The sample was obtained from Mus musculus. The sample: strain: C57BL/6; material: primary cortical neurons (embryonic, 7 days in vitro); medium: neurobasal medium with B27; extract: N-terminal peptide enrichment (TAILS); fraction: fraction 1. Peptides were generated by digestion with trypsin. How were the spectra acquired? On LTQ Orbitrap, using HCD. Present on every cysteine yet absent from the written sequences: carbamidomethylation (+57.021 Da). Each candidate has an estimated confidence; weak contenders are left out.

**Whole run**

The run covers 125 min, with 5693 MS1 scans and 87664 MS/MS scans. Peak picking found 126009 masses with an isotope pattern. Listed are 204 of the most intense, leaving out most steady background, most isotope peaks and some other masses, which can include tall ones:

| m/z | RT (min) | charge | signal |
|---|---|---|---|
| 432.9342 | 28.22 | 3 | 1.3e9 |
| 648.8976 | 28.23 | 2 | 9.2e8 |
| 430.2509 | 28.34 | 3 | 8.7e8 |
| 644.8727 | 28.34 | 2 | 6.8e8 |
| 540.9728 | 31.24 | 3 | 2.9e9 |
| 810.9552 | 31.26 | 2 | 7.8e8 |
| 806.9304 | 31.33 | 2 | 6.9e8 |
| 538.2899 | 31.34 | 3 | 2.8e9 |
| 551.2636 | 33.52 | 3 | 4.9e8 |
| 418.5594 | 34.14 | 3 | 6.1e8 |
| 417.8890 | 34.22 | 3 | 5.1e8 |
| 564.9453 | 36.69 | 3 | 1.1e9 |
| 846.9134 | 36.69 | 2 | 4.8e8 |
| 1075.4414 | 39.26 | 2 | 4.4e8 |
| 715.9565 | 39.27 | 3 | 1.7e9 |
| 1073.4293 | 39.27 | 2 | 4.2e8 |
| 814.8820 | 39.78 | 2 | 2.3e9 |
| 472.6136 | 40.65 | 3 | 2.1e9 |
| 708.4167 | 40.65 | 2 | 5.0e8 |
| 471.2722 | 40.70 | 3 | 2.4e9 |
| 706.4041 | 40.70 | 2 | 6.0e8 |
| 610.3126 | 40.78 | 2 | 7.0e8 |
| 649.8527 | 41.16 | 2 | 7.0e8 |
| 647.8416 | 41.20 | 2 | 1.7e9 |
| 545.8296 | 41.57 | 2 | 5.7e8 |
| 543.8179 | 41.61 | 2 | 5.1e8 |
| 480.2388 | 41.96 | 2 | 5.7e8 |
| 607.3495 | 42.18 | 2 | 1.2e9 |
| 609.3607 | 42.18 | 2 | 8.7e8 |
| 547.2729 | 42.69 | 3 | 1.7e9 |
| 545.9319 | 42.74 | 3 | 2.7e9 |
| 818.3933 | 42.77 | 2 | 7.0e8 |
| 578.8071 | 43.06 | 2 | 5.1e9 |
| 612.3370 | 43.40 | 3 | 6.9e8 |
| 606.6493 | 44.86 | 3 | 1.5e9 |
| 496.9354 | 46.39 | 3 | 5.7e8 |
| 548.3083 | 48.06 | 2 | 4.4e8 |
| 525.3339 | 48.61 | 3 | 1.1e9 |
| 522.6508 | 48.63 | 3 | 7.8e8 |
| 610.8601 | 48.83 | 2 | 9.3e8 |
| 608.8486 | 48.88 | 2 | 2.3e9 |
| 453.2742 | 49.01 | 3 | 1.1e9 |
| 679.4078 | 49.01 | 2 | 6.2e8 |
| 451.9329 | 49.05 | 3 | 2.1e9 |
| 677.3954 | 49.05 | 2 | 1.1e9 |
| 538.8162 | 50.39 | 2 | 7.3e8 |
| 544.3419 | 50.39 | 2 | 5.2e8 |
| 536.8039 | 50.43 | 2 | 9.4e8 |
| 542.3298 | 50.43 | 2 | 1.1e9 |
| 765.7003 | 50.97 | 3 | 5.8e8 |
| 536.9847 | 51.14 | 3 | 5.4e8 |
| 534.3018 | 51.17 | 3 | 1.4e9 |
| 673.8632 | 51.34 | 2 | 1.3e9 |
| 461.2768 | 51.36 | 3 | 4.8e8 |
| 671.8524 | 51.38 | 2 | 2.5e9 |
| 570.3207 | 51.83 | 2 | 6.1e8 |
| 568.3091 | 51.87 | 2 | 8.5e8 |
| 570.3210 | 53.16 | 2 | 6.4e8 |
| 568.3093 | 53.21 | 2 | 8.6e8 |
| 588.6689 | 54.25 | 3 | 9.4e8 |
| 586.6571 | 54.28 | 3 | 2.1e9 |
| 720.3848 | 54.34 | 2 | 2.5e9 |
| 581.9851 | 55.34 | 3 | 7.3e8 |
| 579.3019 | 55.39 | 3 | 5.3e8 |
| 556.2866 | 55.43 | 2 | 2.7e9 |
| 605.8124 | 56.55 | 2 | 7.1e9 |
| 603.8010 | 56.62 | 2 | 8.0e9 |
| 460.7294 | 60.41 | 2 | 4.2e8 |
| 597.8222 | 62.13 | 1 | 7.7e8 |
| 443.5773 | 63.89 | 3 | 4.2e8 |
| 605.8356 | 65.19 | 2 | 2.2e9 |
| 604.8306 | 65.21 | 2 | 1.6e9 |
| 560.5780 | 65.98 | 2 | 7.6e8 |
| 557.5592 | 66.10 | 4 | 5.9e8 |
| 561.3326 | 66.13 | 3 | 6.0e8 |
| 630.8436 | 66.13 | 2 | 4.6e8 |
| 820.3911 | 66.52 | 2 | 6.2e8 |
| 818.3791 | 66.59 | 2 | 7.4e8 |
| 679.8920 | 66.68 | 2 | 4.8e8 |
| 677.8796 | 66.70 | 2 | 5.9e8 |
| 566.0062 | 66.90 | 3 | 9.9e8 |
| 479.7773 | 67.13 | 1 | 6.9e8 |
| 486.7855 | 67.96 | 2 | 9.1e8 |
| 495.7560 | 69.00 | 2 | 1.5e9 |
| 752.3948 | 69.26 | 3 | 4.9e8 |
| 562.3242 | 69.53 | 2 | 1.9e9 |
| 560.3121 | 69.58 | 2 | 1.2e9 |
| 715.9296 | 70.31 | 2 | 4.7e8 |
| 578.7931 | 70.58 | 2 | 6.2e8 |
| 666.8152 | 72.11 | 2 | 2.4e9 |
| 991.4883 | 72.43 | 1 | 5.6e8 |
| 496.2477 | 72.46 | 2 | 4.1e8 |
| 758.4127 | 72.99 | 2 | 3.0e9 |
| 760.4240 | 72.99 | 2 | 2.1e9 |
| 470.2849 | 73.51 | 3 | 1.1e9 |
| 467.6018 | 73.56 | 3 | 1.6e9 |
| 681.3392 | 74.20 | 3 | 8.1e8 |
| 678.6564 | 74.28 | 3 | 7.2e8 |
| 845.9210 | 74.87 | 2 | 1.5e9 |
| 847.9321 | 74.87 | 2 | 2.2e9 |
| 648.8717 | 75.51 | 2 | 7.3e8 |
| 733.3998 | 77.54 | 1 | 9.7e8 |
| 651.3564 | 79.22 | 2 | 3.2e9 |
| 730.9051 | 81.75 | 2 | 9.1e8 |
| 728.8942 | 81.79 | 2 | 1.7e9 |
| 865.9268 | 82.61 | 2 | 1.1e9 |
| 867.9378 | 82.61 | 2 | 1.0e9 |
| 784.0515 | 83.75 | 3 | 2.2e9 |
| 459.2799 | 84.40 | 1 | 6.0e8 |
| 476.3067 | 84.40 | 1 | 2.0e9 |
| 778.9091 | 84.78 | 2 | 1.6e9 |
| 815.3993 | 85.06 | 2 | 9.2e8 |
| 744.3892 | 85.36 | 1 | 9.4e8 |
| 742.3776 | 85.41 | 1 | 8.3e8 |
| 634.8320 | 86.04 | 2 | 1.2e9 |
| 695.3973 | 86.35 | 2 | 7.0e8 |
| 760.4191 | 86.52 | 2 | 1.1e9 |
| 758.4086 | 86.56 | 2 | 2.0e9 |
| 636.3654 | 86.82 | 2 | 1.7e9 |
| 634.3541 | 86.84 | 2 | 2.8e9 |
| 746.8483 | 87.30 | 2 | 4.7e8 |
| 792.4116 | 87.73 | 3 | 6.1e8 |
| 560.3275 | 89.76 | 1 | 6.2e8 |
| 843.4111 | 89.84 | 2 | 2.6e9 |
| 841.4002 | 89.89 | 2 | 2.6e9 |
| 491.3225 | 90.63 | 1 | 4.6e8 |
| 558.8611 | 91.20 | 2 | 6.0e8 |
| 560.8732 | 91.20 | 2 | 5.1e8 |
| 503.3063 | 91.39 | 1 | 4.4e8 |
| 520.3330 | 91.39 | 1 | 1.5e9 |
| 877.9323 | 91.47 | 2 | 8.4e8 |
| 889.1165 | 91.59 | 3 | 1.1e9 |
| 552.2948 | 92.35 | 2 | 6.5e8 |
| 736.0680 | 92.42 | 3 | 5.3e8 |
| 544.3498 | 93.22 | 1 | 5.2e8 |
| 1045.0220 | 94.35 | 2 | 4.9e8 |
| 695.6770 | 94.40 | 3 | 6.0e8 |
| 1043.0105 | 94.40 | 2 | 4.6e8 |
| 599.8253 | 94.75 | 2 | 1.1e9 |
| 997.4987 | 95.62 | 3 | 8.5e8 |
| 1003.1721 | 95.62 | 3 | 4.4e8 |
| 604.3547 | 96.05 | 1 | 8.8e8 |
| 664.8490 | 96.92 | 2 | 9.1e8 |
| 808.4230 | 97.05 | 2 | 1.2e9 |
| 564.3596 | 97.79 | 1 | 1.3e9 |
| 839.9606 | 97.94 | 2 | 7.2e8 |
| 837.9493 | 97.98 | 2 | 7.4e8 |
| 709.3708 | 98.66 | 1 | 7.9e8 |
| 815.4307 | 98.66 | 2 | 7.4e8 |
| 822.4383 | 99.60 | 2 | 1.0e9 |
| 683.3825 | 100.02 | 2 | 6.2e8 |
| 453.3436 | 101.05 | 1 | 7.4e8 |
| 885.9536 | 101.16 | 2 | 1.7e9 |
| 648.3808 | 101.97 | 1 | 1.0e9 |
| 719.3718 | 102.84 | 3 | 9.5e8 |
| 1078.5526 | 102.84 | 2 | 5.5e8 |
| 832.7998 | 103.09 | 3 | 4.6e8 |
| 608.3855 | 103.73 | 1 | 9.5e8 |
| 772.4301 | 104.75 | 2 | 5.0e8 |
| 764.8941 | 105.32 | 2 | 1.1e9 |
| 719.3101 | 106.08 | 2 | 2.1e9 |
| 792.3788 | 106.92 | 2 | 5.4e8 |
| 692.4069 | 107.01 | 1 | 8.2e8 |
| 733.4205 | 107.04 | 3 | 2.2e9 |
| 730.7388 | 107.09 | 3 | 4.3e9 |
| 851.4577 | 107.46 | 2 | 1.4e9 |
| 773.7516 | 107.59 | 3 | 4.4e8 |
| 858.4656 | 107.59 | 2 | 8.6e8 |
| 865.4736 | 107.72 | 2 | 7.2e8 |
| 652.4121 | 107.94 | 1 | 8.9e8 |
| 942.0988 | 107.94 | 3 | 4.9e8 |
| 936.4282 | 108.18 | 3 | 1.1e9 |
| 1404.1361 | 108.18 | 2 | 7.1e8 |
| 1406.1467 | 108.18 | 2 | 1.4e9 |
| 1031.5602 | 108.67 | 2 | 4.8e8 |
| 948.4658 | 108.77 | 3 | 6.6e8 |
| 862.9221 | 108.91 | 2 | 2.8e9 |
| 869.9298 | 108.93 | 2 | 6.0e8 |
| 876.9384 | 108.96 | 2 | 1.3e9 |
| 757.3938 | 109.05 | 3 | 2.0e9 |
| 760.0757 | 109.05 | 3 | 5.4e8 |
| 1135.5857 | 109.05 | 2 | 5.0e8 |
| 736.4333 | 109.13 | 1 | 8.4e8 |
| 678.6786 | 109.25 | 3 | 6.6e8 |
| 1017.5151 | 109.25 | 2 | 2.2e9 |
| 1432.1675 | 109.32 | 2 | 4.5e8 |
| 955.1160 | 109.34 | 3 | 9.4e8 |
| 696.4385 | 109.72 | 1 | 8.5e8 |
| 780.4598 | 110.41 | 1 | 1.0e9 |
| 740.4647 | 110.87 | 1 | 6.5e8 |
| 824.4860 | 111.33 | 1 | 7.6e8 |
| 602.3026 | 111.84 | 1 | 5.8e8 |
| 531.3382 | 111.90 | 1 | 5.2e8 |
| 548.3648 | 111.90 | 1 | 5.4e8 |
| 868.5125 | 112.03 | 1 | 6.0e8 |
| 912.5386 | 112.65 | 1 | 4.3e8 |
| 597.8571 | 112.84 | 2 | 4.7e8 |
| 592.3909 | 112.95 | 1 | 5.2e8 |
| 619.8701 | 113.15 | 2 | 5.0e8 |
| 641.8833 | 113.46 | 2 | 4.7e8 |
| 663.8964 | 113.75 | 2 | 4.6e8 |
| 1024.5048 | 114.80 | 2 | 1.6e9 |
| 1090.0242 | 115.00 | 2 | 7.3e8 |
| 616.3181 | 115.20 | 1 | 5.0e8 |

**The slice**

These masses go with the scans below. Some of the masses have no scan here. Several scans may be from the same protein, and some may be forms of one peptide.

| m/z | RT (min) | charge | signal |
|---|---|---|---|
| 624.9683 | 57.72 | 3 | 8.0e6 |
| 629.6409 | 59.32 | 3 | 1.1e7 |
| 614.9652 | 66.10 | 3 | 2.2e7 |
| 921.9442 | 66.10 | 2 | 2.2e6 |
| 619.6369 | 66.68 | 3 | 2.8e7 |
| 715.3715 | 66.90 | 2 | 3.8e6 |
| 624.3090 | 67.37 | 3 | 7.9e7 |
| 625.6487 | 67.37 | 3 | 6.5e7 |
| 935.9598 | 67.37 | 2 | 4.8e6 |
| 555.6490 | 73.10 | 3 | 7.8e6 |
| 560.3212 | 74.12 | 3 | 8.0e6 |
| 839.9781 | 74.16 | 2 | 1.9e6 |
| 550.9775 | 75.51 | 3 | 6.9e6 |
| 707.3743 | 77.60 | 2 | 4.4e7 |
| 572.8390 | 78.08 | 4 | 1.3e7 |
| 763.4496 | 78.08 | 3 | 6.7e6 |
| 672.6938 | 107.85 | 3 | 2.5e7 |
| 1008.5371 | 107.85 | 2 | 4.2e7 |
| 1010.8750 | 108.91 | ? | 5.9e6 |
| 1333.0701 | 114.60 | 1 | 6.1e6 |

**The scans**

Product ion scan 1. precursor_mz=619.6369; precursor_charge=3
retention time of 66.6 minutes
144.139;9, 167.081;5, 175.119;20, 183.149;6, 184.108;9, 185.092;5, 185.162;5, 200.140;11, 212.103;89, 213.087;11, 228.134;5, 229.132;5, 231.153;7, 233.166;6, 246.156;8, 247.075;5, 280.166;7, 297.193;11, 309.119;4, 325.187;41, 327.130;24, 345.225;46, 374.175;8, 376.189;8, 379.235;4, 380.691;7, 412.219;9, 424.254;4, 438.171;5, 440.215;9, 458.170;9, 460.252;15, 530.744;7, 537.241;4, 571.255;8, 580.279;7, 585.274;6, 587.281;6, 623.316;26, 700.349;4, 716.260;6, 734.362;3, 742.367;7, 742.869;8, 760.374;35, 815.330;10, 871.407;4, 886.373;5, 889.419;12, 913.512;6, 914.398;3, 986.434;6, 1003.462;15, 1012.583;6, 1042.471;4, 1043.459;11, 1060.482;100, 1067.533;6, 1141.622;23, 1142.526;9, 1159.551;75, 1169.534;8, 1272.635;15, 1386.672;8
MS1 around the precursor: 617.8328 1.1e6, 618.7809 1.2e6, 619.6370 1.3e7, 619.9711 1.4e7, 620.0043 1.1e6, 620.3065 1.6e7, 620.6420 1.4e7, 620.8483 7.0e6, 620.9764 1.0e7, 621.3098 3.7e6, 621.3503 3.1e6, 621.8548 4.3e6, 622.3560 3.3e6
Annotation: no assignments
Peptide: not identified

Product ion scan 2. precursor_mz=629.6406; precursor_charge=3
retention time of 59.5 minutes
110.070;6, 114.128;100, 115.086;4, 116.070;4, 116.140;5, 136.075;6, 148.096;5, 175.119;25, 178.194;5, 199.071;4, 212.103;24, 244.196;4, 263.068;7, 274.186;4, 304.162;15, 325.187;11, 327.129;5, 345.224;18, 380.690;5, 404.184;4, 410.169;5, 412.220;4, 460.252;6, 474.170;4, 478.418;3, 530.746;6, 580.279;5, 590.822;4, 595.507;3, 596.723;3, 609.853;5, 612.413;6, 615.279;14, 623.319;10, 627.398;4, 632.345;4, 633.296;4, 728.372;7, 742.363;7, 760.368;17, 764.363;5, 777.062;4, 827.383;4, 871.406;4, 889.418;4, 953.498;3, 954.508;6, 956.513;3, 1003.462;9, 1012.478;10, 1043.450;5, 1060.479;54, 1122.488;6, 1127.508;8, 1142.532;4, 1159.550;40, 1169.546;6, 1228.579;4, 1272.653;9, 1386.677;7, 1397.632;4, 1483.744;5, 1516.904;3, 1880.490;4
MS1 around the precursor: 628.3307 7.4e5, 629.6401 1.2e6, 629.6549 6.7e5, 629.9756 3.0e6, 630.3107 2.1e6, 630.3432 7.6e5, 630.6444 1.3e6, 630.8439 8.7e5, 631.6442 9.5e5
Annotation: y1 at 175.119 | y3 at 345.224 | y4 at 460.252 | y5 at 623.319 | y6 at 760.368 | y6++ at 380.690 | y7 at 889.418 | y8 at 1003.462 | y9 at 1060.479 | y9++ at 530.746 | y10 at 1159.550 | y10++ at 580.279 | y11 at 1272.653 | y12 at 1386.677 | y13 at 1483.744 | y13++ at 742.363 | b3 at 404.184 | b5 at 615.279 | b6 at 728.372 | y7-H2O at 871.406 | y9-NH3 at 1043.450 | y10-NH3 at 1142.532 | a1 at 114.128 | int(PN) at 212.103 | int(M(+15.99)D) at 263.068 | int(PNI) at 325.187 | int(DPN) at 327.129 | imm(H) at 110.070 | imm(Y) at 136.075
Peptide: (+28.03)-IM(+15.99)DPNIVGNEHYDVAR
Match confidence: 0.90
Source protein: ATP synthase F(1) complex catalytic subunit beta, mitochondrial (Atp5f1b, P56480)

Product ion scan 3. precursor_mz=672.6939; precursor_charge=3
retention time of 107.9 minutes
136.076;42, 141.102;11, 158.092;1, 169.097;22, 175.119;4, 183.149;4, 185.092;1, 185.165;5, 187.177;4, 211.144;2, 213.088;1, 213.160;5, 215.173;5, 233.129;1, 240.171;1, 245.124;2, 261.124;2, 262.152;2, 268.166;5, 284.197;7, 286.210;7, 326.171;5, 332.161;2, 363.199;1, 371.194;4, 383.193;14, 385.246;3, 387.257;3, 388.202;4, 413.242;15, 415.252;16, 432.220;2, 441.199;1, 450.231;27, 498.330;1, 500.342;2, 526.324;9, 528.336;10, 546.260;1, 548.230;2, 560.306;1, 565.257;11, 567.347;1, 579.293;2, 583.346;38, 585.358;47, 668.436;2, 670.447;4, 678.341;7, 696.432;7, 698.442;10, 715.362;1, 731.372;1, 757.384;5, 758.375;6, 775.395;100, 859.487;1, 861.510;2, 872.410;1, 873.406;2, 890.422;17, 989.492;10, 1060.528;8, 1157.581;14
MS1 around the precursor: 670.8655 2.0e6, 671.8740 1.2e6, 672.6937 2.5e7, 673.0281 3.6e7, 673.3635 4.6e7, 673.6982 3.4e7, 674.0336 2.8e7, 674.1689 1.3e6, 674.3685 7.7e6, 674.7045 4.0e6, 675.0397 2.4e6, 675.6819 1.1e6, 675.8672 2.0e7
Annotation: y1 at 175.119 | y2 at 262.152 | y3 at 363.199 | y4 at 450.231 | y5 at 565.257 | y6 at 678.341 | y7 at 775.395 | y7++ at 388.202 | y8 at 890.422 | y9 at 989.492 | y10 at 1060.528 | y11 at 1157.581 | y11++ at 579.293 | b2 at 213.160 | b3 at 284.197 | b4 at 413.242 | b5 at 526.324 | b6 at 583.346 | b7 at 696.432 | b8 at 859.487 | y1-NH3 at 158.092 | y2-NH3 at 245.124 | y4-H2O at 432.220 | y5-NH3 at 548.230 | y7-H2O at 757.384 | y7-NH3 at 758.375 | y8-H2O at 872.410 | a2 at 185.165 | a4 at 385.246 | a5 at 498.330 | a7 at 668.436 | int(PA-CO) at 141.102 | int(PA) at 169.097 | int(PL-CO) at 183.149 | int(DP-CO) at 185.092 | int(PL) at 211.144 | int(DP) at 213.088 | int(YP-CO) at 233.129 | int(YP) at 261.124 | int(PAV) at 268.166 | int(DPL) at 326.171 | int(YPA) at 332.161 | int(AELG) at 371.194 | int(PAVD) at 383.193 | int(DPLD) at 441.199 | imm(Y) at 136.076
Peptide: (+28.03)-AIAELGIYPAVDPLDSTSR
Match confidence: 0.90
Source protein: ATP synthase F(1) complex catalytic subunit beta, mitochondrial (Atp5f1b, P56480)

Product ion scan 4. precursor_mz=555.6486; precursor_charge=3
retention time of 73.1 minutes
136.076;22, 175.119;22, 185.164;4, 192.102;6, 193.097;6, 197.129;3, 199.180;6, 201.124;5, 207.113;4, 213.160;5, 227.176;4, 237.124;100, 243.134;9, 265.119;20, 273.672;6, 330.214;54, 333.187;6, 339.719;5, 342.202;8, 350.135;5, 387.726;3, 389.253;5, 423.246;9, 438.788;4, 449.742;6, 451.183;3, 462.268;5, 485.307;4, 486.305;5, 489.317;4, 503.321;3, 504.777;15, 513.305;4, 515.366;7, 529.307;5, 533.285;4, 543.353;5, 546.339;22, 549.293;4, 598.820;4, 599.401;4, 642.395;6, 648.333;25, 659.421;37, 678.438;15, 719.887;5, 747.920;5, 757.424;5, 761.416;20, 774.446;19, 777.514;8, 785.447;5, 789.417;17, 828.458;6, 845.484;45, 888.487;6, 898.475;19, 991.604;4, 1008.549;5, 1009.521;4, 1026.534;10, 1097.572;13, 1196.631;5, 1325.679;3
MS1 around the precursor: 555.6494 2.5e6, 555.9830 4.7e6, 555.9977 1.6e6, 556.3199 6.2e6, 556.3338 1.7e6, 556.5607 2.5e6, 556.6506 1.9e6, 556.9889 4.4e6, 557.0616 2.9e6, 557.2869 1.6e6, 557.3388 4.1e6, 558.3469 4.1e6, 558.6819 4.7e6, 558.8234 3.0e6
Annotation: no assignments
Peptide: unassigned

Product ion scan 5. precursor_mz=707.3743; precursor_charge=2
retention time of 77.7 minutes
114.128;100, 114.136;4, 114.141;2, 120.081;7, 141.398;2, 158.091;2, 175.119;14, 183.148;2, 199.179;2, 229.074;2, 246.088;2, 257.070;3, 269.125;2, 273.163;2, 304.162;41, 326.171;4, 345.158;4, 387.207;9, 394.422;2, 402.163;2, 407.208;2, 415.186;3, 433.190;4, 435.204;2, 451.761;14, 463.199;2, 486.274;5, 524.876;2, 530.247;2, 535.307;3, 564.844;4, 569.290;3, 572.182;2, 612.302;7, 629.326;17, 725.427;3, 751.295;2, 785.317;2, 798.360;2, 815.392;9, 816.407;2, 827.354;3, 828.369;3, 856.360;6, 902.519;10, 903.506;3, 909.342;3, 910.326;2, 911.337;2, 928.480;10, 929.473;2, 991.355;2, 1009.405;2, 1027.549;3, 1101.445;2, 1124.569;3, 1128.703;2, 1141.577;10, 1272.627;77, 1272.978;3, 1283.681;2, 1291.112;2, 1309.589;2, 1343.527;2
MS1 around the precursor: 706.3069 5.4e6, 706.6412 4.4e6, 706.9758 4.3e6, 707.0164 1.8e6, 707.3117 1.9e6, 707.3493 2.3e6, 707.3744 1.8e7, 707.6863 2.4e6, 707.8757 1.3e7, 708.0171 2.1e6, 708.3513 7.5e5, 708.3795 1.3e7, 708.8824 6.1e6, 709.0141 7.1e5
Annotation: y1 at 175.119 | y2 at 304.162 | y5 at 629.326 | y7 at 815.392 | y8 at 928.480 | y9 at 1027.549 | y10 at 1141.577 | y11 at 1272.627 | b2 at 273.163 | b3 at 387.207 | b4 at 486.274 | y1-NH3 at 158.091 | y3-NH3 at 402.163 | y5-NH3 at 612.302 | y7-NH3 at 798.360 | y10-NH3 at 1124.569 | a1 at 114.128 | int(PID) at 326.171 | int(MNV) at 345.158
Peptide: (+28.03)-IMNVIGEPIDER
Match confidence: 0.90
Source protein: ATP synthase F(1) complex catalytic subunit beta, mitochondrial (Atp5f1b, P56480)

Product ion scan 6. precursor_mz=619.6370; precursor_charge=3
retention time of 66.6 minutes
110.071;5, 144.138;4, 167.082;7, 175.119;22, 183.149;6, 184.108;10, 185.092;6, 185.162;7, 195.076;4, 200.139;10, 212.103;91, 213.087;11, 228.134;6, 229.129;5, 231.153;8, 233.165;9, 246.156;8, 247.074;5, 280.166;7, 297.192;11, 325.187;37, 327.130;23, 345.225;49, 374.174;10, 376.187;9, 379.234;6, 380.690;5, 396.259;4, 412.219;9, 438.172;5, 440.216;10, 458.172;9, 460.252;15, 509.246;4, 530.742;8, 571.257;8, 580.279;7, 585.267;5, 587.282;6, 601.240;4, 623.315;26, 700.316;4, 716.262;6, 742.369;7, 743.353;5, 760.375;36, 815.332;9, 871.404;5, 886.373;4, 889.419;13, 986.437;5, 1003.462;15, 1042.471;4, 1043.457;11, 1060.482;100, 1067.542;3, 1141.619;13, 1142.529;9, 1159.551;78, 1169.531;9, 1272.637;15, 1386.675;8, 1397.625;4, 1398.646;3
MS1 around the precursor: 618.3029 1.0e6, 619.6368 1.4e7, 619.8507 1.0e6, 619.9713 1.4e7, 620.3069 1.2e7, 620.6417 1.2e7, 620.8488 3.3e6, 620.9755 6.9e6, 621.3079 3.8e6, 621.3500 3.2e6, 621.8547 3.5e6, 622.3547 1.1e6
Annotation: no assignments
Peptide: unidentified

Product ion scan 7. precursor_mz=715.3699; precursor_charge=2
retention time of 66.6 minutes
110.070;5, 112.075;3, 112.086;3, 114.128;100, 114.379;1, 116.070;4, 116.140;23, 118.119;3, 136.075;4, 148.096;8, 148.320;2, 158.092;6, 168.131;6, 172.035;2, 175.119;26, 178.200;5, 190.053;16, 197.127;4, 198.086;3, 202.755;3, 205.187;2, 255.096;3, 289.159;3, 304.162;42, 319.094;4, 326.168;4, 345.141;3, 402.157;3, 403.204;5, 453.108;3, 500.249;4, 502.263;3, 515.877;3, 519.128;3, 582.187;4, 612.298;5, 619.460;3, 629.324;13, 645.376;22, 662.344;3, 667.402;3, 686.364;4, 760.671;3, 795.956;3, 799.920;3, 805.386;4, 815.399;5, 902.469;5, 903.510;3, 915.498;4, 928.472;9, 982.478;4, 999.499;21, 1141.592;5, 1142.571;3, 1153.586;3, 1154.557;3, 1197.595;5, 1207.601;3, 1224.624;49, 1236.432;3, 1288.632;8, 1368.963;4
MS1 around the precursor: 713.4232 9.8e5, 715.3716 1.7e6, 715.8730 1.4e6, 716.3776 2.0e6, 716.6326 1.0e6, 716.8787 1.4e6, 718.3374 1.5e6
Relative to scan 5, the neutral mass is about 15.99 Da heavier. The peaks in common include that scan's y1, y2, y5, y7, y8 and y10. Shifted by that mass: that scan's b2 to 289.159, b3 to 403.204, b4 to 502.263, y11 to 1288.632.
Annotation: y1 at 175.119 | y2 at 304.162 | y5 at 629.324 | y7 at 815.399 | y8 at 928.472 | y10 at 1141.592 | y11 at 1288.632 | b2 at 289.159 | b3 at 403.204 | b4 at 502.263 | y1-NH3 at 158.092 | y3-NH3 at 402.157 | y5-NH3 at 612.298 | y11-CH4SO at 1224.624 | a1 at 114.128 | imm(R-NH3) at 112.086
Peptide: (+28.03)-IM(+15.99)NVIGEPIDER
Match confidence: 0.90
Source protein: ATP synthase F(1) complex catalytic subunit beta, mitochondrial (Atp5f1b, P56480)

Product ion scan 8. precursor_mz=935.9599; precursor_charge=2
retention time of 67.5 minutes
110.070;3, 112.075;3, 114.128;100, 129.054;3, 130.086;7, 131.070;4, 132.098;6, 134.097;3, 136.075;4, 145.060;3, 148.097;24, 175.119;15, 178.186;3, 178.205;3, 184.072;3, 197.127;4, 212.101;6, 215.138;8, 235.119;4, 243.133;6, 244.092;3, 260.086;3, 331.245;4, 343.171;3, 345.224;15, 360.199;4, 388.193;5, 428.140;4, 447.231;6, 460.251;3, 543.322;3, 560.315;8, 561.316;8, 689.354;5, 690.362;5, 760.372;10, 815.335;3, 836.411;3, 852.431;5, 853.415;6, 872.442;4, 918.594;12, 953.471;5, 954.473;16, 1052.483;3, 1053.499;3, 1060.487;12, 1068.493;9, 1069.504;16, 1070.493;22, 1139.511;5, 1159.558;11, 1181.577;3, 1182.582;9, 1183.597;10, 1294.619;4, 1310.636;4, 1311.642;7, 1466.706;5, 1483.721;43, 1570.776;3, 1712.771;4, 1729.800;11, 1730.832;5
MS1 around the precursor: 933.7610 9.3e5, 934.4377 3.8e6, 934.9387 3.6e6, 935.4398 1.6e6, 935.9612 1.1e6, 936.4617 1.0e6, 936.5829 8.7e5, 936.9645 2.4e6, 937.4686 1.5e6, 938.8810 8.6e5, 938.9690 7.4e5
Compared with scan 2, this peptide measures about 15.99 Da lighter. Recurring here: scan 2's y1, y3, y4, y6, y9, y10 and y13. Shifted by that mass: scan 2's b3 to 388.193.
Annotation: y1 at 175.119 | y3 at 345.224 | y4 at 460.251 | y6 at 760.372 | y9 at 1060.487 | y10 at 1159.558 | y13 at 1483.721 | y15 at 1729.800 | b3 at 388.193 | y13-NH3 at 1466.706 | y15-NH3 at 1712.771 | a1 at 114.128 | a3 at 360.199 | int(PN) at 212.101 | int(NE) at 244.092 | imm(H) at 110.070 | imm(Y) at 136.075
Peptide: (+28.03)-IMDPNIVGNEHYDVAR
Match confidence: 0.90
Source protein: ATP synthase F(1) complex catalytic subunit beta, mitochondrial (Atp5f1b, P56480)

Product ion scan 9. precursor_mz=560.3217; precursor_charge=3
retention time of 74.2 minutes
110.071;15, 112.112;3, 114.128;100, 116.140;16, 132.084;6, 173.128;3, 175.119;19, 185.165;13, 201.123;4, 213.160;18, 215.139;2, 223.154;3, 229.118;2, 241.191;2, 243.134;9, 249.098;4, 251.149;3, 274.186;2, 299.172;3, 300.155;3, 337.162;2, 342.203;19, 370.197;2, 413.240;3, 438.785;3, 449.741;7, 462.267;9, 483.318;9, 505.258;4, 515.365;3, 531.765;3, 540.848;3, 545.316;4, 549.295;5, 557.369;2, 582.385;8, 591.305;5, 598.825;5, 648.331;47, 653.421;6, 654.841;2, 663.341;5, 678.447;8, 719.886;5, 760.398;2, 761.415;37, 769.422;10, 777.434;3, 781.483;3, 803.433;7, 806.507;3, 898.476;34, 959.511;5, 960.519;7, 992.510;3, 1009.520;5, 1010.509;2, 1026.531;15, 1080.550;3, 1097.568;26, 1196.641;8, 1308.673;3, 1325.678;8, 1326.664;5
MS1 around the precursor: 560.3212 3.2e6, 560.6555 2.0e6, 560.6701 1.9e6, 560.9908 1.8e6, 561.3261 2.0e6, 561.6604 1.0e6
Annotation: y1 at 175.119 | y2 at 274.186 | y4 at 462.267 | y5 at 591.305 | y6 at 648.331 | y7 at 761.415 | y8 at 898.476 | y8++ at 449.741 | y9 at 1026.531 | y10 at 1097.568 | y10++ at 549.295 | y11 at 1196.641 | y11++ at 598.825 | y12 at 1325.678 | y12++ at 663.341 | y13++ at 719.886 | y14++ at 769.422 | b2 at 241.191 | b4 at 483.318 | b5 at 582.385 | b6 at 653.421 | b7 at 781.483 | y9-NH3 at 1009.520 | y9-NH3++ at 505.258 | y10-NH3 at 1080.550 | a1 at 114.128 | int(TV-CO) at 173.128 | int(VL-CO) at 185.165 | int(TV) at 201.123 | int(VL) at 213.160 | int(LE-CO) at 215.139 | int(HL-CO) at 223.154 | int(EV) at 229.118 | int(LE) at 243.134 | int(HL) at 251.149 | int(VAQ) at 299.172 | int(EVA) at 300.155 | int(AQH) at 337.162 | int(VLE) at 342.203 | int(LEVA) at 413.240 | imm(H) at 110.071
Peptide: (+28.03)-LVLEVAQHLGESTVR
Match confidence: 0.90
Source protein: ATP synthase F(1) complex catalytic subunit beta, mitochondrial (Atp5f1b, P56480)

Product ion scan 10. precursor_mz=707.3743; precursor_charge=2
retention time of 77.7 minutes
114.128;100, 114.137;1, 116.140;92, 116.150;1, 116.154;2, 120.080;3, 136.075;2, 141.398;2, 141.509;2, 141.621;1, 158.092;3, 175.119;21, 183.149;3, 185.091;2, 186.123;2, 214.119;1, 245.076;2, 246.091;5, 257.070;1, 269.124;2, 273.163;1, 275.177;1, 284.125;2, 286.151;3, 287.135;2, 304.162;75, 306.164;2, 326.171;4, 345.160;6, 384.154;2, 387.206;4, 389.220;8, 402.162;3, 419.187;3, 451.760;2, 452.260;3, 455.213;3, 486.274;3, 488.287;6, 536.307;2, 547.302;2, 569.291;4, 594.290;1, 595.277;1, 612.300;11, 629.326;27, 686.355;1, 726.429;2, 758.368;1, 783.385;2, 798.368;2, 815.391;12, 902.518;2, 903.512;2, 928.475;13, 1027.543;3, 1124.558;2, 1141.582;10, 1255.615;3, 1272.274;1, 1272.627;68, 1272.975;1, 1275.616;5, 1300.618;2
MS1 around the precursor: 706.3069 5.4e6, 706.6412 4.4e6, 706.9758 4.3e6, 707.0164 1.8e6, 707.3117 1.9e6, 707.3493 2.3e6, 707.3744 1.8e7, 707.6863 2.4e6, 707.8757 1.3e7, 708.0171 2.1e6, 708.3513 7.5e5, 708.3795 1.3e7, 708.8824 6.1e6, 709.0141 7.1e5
Same precursor as scan 5 and at about the same time. Recurring here: that scan's y1, y2, y5, y7, y8, y9, y10 and y11.
Annotation: y1 at 175.119 | y2 at 304.162 | y3 at 419.187 | y5 at 629.326 | y6 at 758.368 | y7 at 815.391 | y8 at 928.475 | y9 at 1027.543 | y10 at 1141.582 | y11 at 1272.627 | b2 at 273.163 | b3 at 387.206 | b4 at 486.274 | y1-NH3 at 158.092 | y2-H2O at 286.151 | y2-NH3 at 287.135 | y3-NH3 at 402.162 | y5-NH3 at 612.300 | y7-NH3 at 798.368 | y10-NH3 at 1124.558 | a1 at 114.128 | int(NV-CO) at 186.123 | int(NV) at 214.119 | int(DE) at 245.076 | int(MN) at 246.091 | int(GEP) at 284.125 | int(PID) at 326.171 | int(MNV) at 345.160 | int(EPID) at 455.213
Peptide: (+28.03)-IMNVIGEPIDER
Match confidence: 0.90
Source protein: ATP synthase F(1) complex catalytic subunit beta, mitochondrial (Atp5f1b, P56480)

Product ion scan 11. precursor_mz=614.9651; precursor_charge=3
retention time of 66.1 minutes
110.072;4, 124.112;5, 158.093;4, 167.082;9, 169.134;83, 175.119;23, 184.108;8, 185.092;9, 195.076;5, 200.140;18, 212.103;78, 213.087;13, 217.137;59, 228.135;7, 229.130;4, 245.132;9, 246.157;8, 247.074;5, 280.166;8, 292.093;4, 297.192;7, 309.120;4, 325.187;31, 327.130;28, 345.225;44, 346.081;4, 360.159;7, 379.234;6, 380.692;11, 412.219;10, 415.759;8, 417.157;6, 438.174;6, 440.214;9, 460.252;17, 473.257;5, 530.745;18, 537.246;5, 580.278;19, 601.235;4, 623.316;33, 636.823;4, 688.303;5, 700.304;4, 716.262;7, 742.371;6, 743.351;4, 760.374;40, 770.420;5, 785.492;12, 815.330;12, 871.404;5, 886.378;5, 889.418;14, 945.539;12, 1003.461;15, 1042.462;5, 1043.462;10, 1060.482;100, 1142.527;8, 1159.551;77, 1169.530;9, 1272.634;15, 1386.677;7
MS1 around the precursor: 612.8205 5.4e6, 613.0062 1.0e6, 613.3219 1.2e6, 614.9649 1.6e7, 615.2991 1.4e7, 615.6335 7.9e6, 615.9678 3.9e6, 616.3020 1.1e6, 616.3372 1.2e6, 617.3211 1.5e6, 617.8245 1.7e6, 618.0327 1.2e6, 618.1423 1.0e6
Compared with scan 8, the neutral mass is about 28.03 Da lighter. The peaks in common include scan 8's y1, y3, y4, y6, y9 and y10. Moved by the same mass: that scan's b3 to 360.159.
Annotation: y1 at 175.119 | y2 at 246.157 | y3 at 345.225 | y4 at 460.252 | y5 at 623.316 | y6 at 760.374 | y6++ at 380.692 | y7 at 889.418 | y8 at 1003.461 | y9 at 1060.482 | y9++ at 530.745 | y10 at 1159.551 | y10++ at 580.278 | y11 at 1272.634 | y11++ at 636.823 | y12 at 1386.677 | y13++ at 742.371 | b2 at 245.132 | b3 at 360.159 | y1-NH3 at 158.093 | y2-NH3 at 229.130 | y6-NH3 at 743.351 | y7-H2O at 871.404 | y9-NH3 at 1043.462 | y10-NH3 at 1142.527 | a2 at 217.137 | int(PN-CO) at 184.108 | int(DP-CO) at 185.092 | int(NI-CO) at 200.140 | int(PN) at 212.103 | int(DP) at 213.087 | int(NI) at 228.135 | int(MD) at 247.074 | int(PNI) at 325.187 | int(DPN) at 327.130 | int(GNEH) at 438.174 | int(DPNI) at 440.214 | imm(H) at 110.072
Peptide: IMDPNIVGNEHYDVAR
Match confidence: 0.99
Source protein: ATP synthase F(1) complex catalytic subunit beta, mitochondrial (Atp5f1b, P56480)

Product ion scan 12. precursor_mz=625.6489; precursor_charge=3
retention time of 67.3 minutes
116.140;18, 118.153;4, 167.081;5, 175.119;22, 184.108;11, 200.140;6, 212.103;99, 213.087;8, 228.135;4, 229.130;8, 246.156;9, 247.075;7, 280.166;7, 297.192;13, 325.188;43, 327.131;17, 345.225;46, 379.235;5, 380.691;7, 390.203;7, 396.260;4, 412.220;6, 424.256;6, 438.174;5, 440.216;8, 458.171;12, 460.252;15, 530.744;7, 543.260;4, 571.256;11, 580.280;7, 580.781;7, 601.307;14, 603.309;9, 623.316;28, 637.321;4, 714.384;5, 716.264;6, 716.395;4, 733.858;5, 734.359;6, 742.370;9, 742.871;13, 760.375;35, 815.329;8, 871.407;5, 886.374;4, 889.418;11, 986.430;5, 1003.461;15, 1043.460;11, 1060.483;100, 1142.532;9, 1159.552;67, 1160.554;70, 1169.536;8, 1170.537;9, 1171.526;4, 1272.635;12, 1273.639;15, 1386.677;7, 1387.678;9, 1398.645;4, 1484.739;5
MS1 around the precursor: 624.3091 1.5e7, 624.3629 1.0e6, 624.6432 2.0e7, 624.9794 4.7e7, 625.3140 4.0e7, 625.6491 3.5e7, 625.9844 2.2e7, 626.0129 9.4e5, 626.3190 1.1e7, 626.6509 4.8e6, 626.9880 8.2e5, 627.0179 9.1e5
Compared with scan 11, this peptide measures about 32.05 Da heavier. The peaks in common include scan 11's y8, y9, y9++, y10, y10++, y11, y12 and y13++.
Annotation: y1 at 175.119 | y2 at 246.156 | y3 at 345.225 | y4 at 460.252 | y5 at 623.316 | y6 at 760.375 | y6++ at 380.691 | y7 at 889.418 | y8 at 1003.461 | y9 at 1060.483 | y9++ at 530.744 | y10 at 1159.552 | y10++ at 580.280 | y11 at 1272.635 | y12 at 1386.677 | y13++ at 742.370 | b5 at 603.309 | b6 at 716.395 | y2-NH3 at 229.130 | y7-H2O at 871.407 | y8-NH3 at 986.430 | y9-NH3 at 1043.460 | y10-NH3 at 1142.532 | y13-NH3++ at 733.858 | a1 at 118.153 | int(PN-CO) at 184.108 | int(NI-CO) at 200.140 | int(PN) at 212.103 | int(DP) at 213.087 | int(NI) at 228.135 | int(MD) at 247.075 | int(PNI) at 325.188 | int(DPN) at 327.131 | int(PNIV) at 424.256 | int(GNEH) at 438.174 | int(DPNI) at 440.216 | int(MDPN) at 458.171 | y10++ isotope at 580.781 | y13-NH3++ isotope at 734.359 | y13++ isotope at 742.871 | y10 isotope at 1160.554 | y11 isotope at 1273.639 | y12 isotope at 1387.678
Peptide: (+32.06)-IMDPNIVGNEHYDVAR
Match confidence: 0.90
Source protein: ATP synthase F(1) complex catalytic subunit beta, mitochondrial (Atp5f1b, P56480)

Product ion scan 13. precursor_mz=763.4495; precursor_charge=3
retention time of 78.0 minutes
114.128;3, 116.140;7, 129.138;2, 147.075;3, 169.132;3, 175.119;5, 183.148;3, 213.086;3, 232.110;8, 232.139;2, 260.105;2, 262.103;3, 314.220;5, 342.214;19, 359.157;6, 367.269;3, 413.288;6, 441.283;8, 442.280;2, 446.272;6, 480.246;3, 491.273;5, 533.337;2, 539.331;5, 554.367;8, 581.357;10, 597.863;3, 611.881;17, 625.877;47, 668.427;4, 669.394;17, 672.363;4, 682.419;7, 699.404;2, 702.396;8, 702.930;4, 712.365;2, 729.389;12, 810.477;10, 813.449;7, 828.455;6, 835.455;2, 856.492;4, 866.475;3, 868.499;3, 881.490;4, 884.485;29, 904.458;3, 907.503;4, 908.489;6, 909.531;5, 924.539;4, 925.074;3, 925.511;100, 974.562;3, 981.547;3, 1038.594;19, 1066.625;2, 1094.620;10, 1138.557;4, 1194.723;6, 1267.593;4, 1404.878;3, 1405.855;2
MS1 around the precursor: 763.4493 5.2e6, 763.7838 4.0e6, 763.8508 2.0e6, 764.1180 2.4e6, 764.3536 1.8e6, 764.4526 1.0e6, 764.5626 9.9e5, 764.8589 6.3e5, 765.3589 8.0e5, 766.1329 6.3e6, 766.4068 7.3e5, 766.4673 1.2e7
Annotation: y1 at 175.119 | y2 at 232.139 | y4 at 446.272 | y6 at 672.363 | y7 at 729.389 | y8 at 828.455 | y9 at 925.511 | y10 at 1038.594 | y11 at 1194.723 | y11++ at 597.863 | y13++ at 702.930 | y16++ at 810.477 | y18++ at 924.539 | b3 at 342.214 | b4 at 441.283 | b5 at 554.367 | b6 at 669.394 | b8 at 813.449 | b9 at 884.485 | b10 at 981.547 | b10++ at 491.273 | b11 at 1094.620 | b12++ at 625.877 | b13++ at 682.419 | y7-NH3 at 712.365 | y9-H2O at 907.503 | y9-NH3 at 908.489 | b9-H2O at 866.475 | a3 at 314.220 | a4 at 413.288 | a9 at 856.492 | a11 at 1066.625 | int(PIK(+28.03)) at 367.269 | int(PVGPE) at 480.246
Peptide: GQK(+28.03)VLDSGAPIK(+28.03)IPVGPETLGR
Match confidence: 0.85
Source protein: ATP synthase F(1) complex catalytic subunit beta, mitochondrial (Atp5f1b, P56480)

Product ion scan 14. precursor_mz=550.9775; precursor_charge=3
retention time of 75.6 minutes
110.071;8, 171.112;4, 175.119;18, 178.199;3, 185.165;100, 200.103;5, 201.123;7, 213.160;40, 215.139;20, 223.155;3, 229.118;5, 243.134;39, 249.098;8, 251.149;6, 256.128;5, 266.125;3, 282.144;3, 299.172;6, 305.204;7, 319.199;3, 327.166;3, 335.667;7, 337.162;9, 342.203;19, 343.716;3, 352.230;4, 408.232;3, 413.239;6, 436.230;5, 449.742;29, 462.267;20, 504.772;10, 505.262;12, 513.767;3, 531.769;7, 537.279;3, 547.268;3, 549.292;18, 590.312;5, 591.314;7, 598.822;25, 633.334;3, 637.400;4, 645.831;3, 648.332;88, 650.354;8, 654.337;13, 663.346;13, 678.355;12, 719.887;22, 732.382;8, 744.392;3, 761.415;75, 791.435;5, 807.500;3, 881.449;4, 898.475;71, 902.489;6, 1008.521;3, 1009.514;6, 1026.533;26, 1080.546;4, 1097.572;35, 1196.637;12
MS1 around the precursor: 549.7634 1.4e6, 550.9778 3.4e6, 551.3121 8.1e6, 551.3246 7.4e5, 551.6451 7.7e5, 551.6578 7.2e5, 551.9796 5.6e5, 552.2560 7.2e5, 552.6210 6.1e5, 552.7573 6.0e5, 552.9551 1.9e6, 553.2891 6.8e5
Against scan 9, this peptide measures about 28.03 Da lighter. The peaks in common include that scan's y8++, y9, y10, y10++, y11, y11++, y12++ and y13++. Shifted by that mass: scan 9's b2 to 213.160.
Annotation: y1 at 175.119 | y4 at 462.267 | y5 at 591.314 | y6 at 648.332 | y7 at 761.415 | y8 at 898.475 | y8++ at 449.742 | y9 at 1026.533 | y9++ at 513.767 | y10 at 1097.572 | y10++ at 549.292 | y11 at 1196.637 | y11++ at 598.822 | y12++ at 663.346 | y13++ at 719.887 | b2 at 213.160 | y7-NH3 at 744.392 | y8-NH3 at 881.449 | y9-H2O at 1008.521 | y9-NH3 at 1009.514 | y9-NH3++ at 505.262 | y10-NH3 at 1080.546 | y11-NH3++ at 590.312 | y12-H2O++ at 654.337 | a2 at 185.165 | int(VA) at 171.112 | int(AQ) at 200.103 | int(TV) at 201.123 | int(LE-CO) at 215.139 | int(HL-CO) at 223.155 | int(EV) at 229.118 | int(LE) at 243.134 | int(HL) at 251.149 | int(QH) at 266.125 | int(VAQ) at 299.172 | int(AQH) at 337.162 | int(VLE) at 342.203 | int(LEVA) at 413.239 | int(VAQH) at 436.230 | imm(H) at 110.071
Peptide: LVLEVAQHLGESTVR
Match confidence: 0.99
Source protein: ATP synthase F(1) complex catalytic subunit beta, mitochondrial (Atp5f1b, P56480)

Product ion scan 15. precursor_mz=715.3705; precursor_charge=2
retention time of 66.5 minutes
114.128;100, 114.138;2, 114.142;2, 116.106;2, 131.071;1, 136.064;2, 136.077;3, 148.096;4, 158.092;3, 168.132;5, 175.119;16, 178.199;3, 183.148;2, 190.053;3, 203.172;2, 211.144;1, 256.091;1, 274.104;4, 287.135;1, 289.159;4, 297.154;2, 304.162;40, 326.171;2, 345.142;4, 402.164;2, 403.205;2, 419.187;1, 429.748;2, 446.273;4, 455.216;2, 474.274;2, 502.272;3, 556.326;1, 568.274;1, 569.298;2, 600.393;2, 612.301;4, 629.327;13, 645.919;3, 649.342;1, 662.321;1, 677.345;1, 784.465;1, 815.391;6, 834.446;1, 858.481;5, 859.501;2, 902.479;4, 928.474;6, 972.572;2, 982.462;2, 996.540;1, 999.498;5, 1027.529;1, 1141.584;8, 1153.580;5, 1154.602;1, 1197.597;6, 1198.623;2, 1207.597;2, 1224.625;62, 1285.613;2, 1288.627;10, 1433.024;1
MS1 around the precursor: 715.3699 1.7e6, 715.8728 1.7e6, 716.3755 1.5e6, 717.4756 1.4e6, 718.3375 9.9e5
The same precursor as scan 7 and at about the same time. The peaks in common include scan 7's b4, y1, y2, y5, y7, y8, y10 and y11.
Annotation: y1 at 175.119 | y2 at 304.162 | y3 at 419.187 | y5 at 629.327 | y7 at 815.391 | y8 at 928.474 | y9 at 1027.529 | y10 at 1141.584 | y11 at 1288.627 | b2 at 289.159 | b3 at 403.205 | b4 at 502.272 | y1-NH3 at 158.092 | y2-NH3 at 287.135 | y3-NH3 at 402.164 | y5-NH3 at 612.301 | y11-CH4SO at 1224.625 | a1 at 114.128 | a4 at 474.274 | int(PI-CO) at 183.148 | int(PI) at 211.144 | int(PID) at 326.171 | int(EPID) at 455.216
Peptide: (+28.03)-IM(+15.99)NVIGEPIDER
Match confidence: 0.90
Source protein: ATP synthase F(1) complex catalytic subunit beta, mitochondrial (Atp5f1b, P56480)

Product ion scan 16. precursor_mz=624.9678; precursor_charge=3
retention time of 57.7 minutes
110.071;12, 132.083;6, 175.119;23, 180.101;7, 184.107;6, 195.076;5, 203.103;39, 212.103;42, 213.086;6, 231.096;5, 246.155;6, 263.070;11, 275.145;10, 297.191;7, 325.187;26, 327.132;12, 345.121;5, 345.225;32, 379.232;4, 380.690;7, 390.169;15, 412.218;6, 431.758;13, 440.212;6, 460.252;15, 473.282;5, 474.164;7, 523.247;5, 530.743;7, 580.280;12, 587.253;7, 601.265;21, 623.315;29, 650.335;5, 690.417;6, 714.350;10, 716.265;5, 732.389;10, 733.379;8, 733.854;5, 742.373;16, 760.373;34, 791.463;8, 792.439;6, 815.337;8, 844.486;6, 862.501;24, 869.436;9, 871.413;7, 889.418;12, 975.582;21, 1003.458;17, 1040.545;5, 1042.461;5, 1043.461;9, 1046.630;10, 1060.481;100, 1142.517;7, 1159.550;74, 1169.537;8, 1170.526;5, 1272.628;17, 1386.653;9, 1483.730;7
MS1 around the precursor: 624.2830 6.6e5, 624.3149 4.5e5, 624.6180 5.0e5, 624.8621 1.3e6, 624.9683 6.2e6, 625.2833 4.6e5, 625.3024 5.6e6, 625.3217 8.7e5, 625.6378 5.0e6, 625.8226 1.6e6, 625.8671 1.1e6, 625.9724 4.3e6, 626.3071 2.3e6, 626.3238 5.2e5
Annotation: no assignments
Peptide: not identified

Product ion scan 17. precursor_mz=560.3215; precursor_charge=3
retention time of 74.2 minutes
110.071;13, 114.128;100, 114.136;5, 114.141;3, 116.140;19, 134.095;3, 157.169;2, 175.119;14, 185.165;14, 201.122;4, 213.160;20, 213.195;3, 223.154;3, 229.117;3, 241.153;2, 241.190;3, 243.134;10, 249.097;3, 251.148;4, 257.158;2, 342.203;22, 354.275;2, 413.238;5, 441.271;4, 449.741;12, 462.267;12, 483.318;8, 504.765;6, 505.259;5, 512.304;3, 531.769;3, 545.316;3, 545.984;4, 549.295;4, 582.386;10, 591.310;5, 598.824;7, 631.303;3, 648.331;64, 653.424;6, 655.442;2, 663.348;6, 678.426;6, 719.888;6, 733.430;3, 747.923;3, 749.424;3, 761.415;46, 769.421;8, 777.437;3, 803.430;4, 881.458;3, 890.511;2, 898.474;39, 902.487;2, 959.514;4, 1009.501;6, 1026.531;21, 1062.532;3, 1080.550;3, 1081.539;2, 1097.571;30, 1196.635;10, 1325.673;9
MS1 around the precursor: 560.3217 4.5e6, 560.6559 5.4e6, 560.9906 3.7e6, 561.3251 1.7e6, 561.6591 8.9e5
Same precursor as scan 9 and at about the same time. The peaks in common include scan 9's y9, y10, y11, y11++, y12, y12++, y13++ and y14++.
Annotation: y1 at 175.119 | y4 at 462.267 | y5 at 591.310 | y6 at 648.331 | y7 at 761.415 | y8 at 898.474 | y8++ at 449.741 | y9 at 1026.531 | y10 at 1097.571 | y11 at 1196.635 | y11++ at 598.824 | y12 at 1325.673 | y12++ at 663.348 | y13++ at 719.888 | y14++ at 769.421 | b2 at 241.190 | b3 at 354.275 | b4 at 483.318 | b5 at 582.386 | b6 at 653.424 | y2-NH3 at 257.158 | y6-NH3 at 631.303 | y9-NH3 at 1009.501 | y9-H2O++ at 504.765 | y9-NH3++ at 505.259 | y10-NH3 at 1080.550 | a1 at 114.128 | a2 at 213.195 | int(VL-CO) at 185.165 | int(TV) at 201.122 | int(VL) at 213.160 | int(HL-CO) at 223.154 | int(EV) at 229.117 | int(LE) at 243.134 | int(HL) at 251.148 | int(VLE) at 342.203 | int(LEVA) at 413.238 | int(VLEV) at 441.271 | imm(H) at 110.071
Peptide: (+28.03)-LVLEVAQHLGESTVR
Match confidence: 0.90
Source protein: ATP synthase F(1) complex catalytic subunit beta, mitochondrial (Atp5f1b, P56480)

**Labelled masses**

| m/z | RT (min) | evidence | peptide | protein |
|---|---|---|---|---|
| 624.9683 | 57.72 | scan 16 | no label | - |
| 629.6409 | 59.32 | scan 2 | (+28.03)-IM(+15.99)DPNIVGNEHYDVAR | Atp5f1b |
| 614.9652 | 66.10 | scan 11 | IMDPNIVGNEHYDVAR | Atp5f1b |
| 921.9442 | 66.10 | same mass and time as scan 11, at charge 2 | IMDPNIVGNEHYDVAR | Atp5f1b |
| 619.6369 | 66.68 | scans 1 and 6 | no label | - |
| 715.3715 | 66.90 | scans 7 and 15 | (+28.03)-IM(+15.99)NVIGEPIDER | Atp5f1b |
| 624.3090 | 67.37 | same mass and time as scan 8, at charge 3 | (+28.03)-IMDPNIVGNEHYDVAR | Atp5f1b |
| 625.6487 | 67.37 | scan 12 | (+32.06)-IMDPNIVGNEHYDVAR | Atp5f1b |
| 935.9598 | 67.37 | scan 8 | (+28.03)-IMDPNIVGNEHYDVAR | Atp5f1b |
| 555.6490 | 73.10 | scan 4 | no label | - |
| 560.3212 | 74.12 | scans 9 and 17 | (+28.03)-LVLEVAQHLGESTVR | Atp5f1b |
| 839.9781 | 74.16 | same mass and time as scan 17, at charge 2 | (+28.03)-LVLEVAQHLGESTVR | Atp5f1b |
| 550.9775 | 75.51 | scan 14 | LVLEVAQHLGESTVR | Atp5f1b |
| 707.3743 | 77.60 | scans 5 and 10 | (+28.03)-IMNVIGEPIDER | Atp5f1b |
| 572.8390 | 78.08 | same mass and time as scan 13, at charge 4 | GQK(+28.03)VLDSGAPIK(+28.03)IPVGPETLGR | Atp5f1b |
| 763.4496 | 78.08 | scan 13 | GQK(+28.03)VLDSGAPIK(+28.03)IPVGPETLGR | Atp5f1b |
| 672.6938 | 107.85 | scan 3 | (+28.03)-AIAELGIYPAVDPLDSTSR | Atp5f1b |
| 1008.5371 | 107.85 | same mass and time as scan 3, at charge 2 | (+28.03)-AIAELGIYPAVDPLDSTSR | Atp5f1b |
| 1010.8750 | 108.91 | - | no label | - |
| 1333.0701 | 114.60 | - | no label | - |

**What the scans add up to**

- Scans 2, 3, 5, 7, 8, 9, 10, 11, 12, 13, 14, 15 and 17: 5 peptides of ATP synthase F(1) complex catalytic subunit beta, mitochondrial (Atp5f1b, P56480). These scans cover residues 95-109, 122-155 and 388-422 of its 529 residues.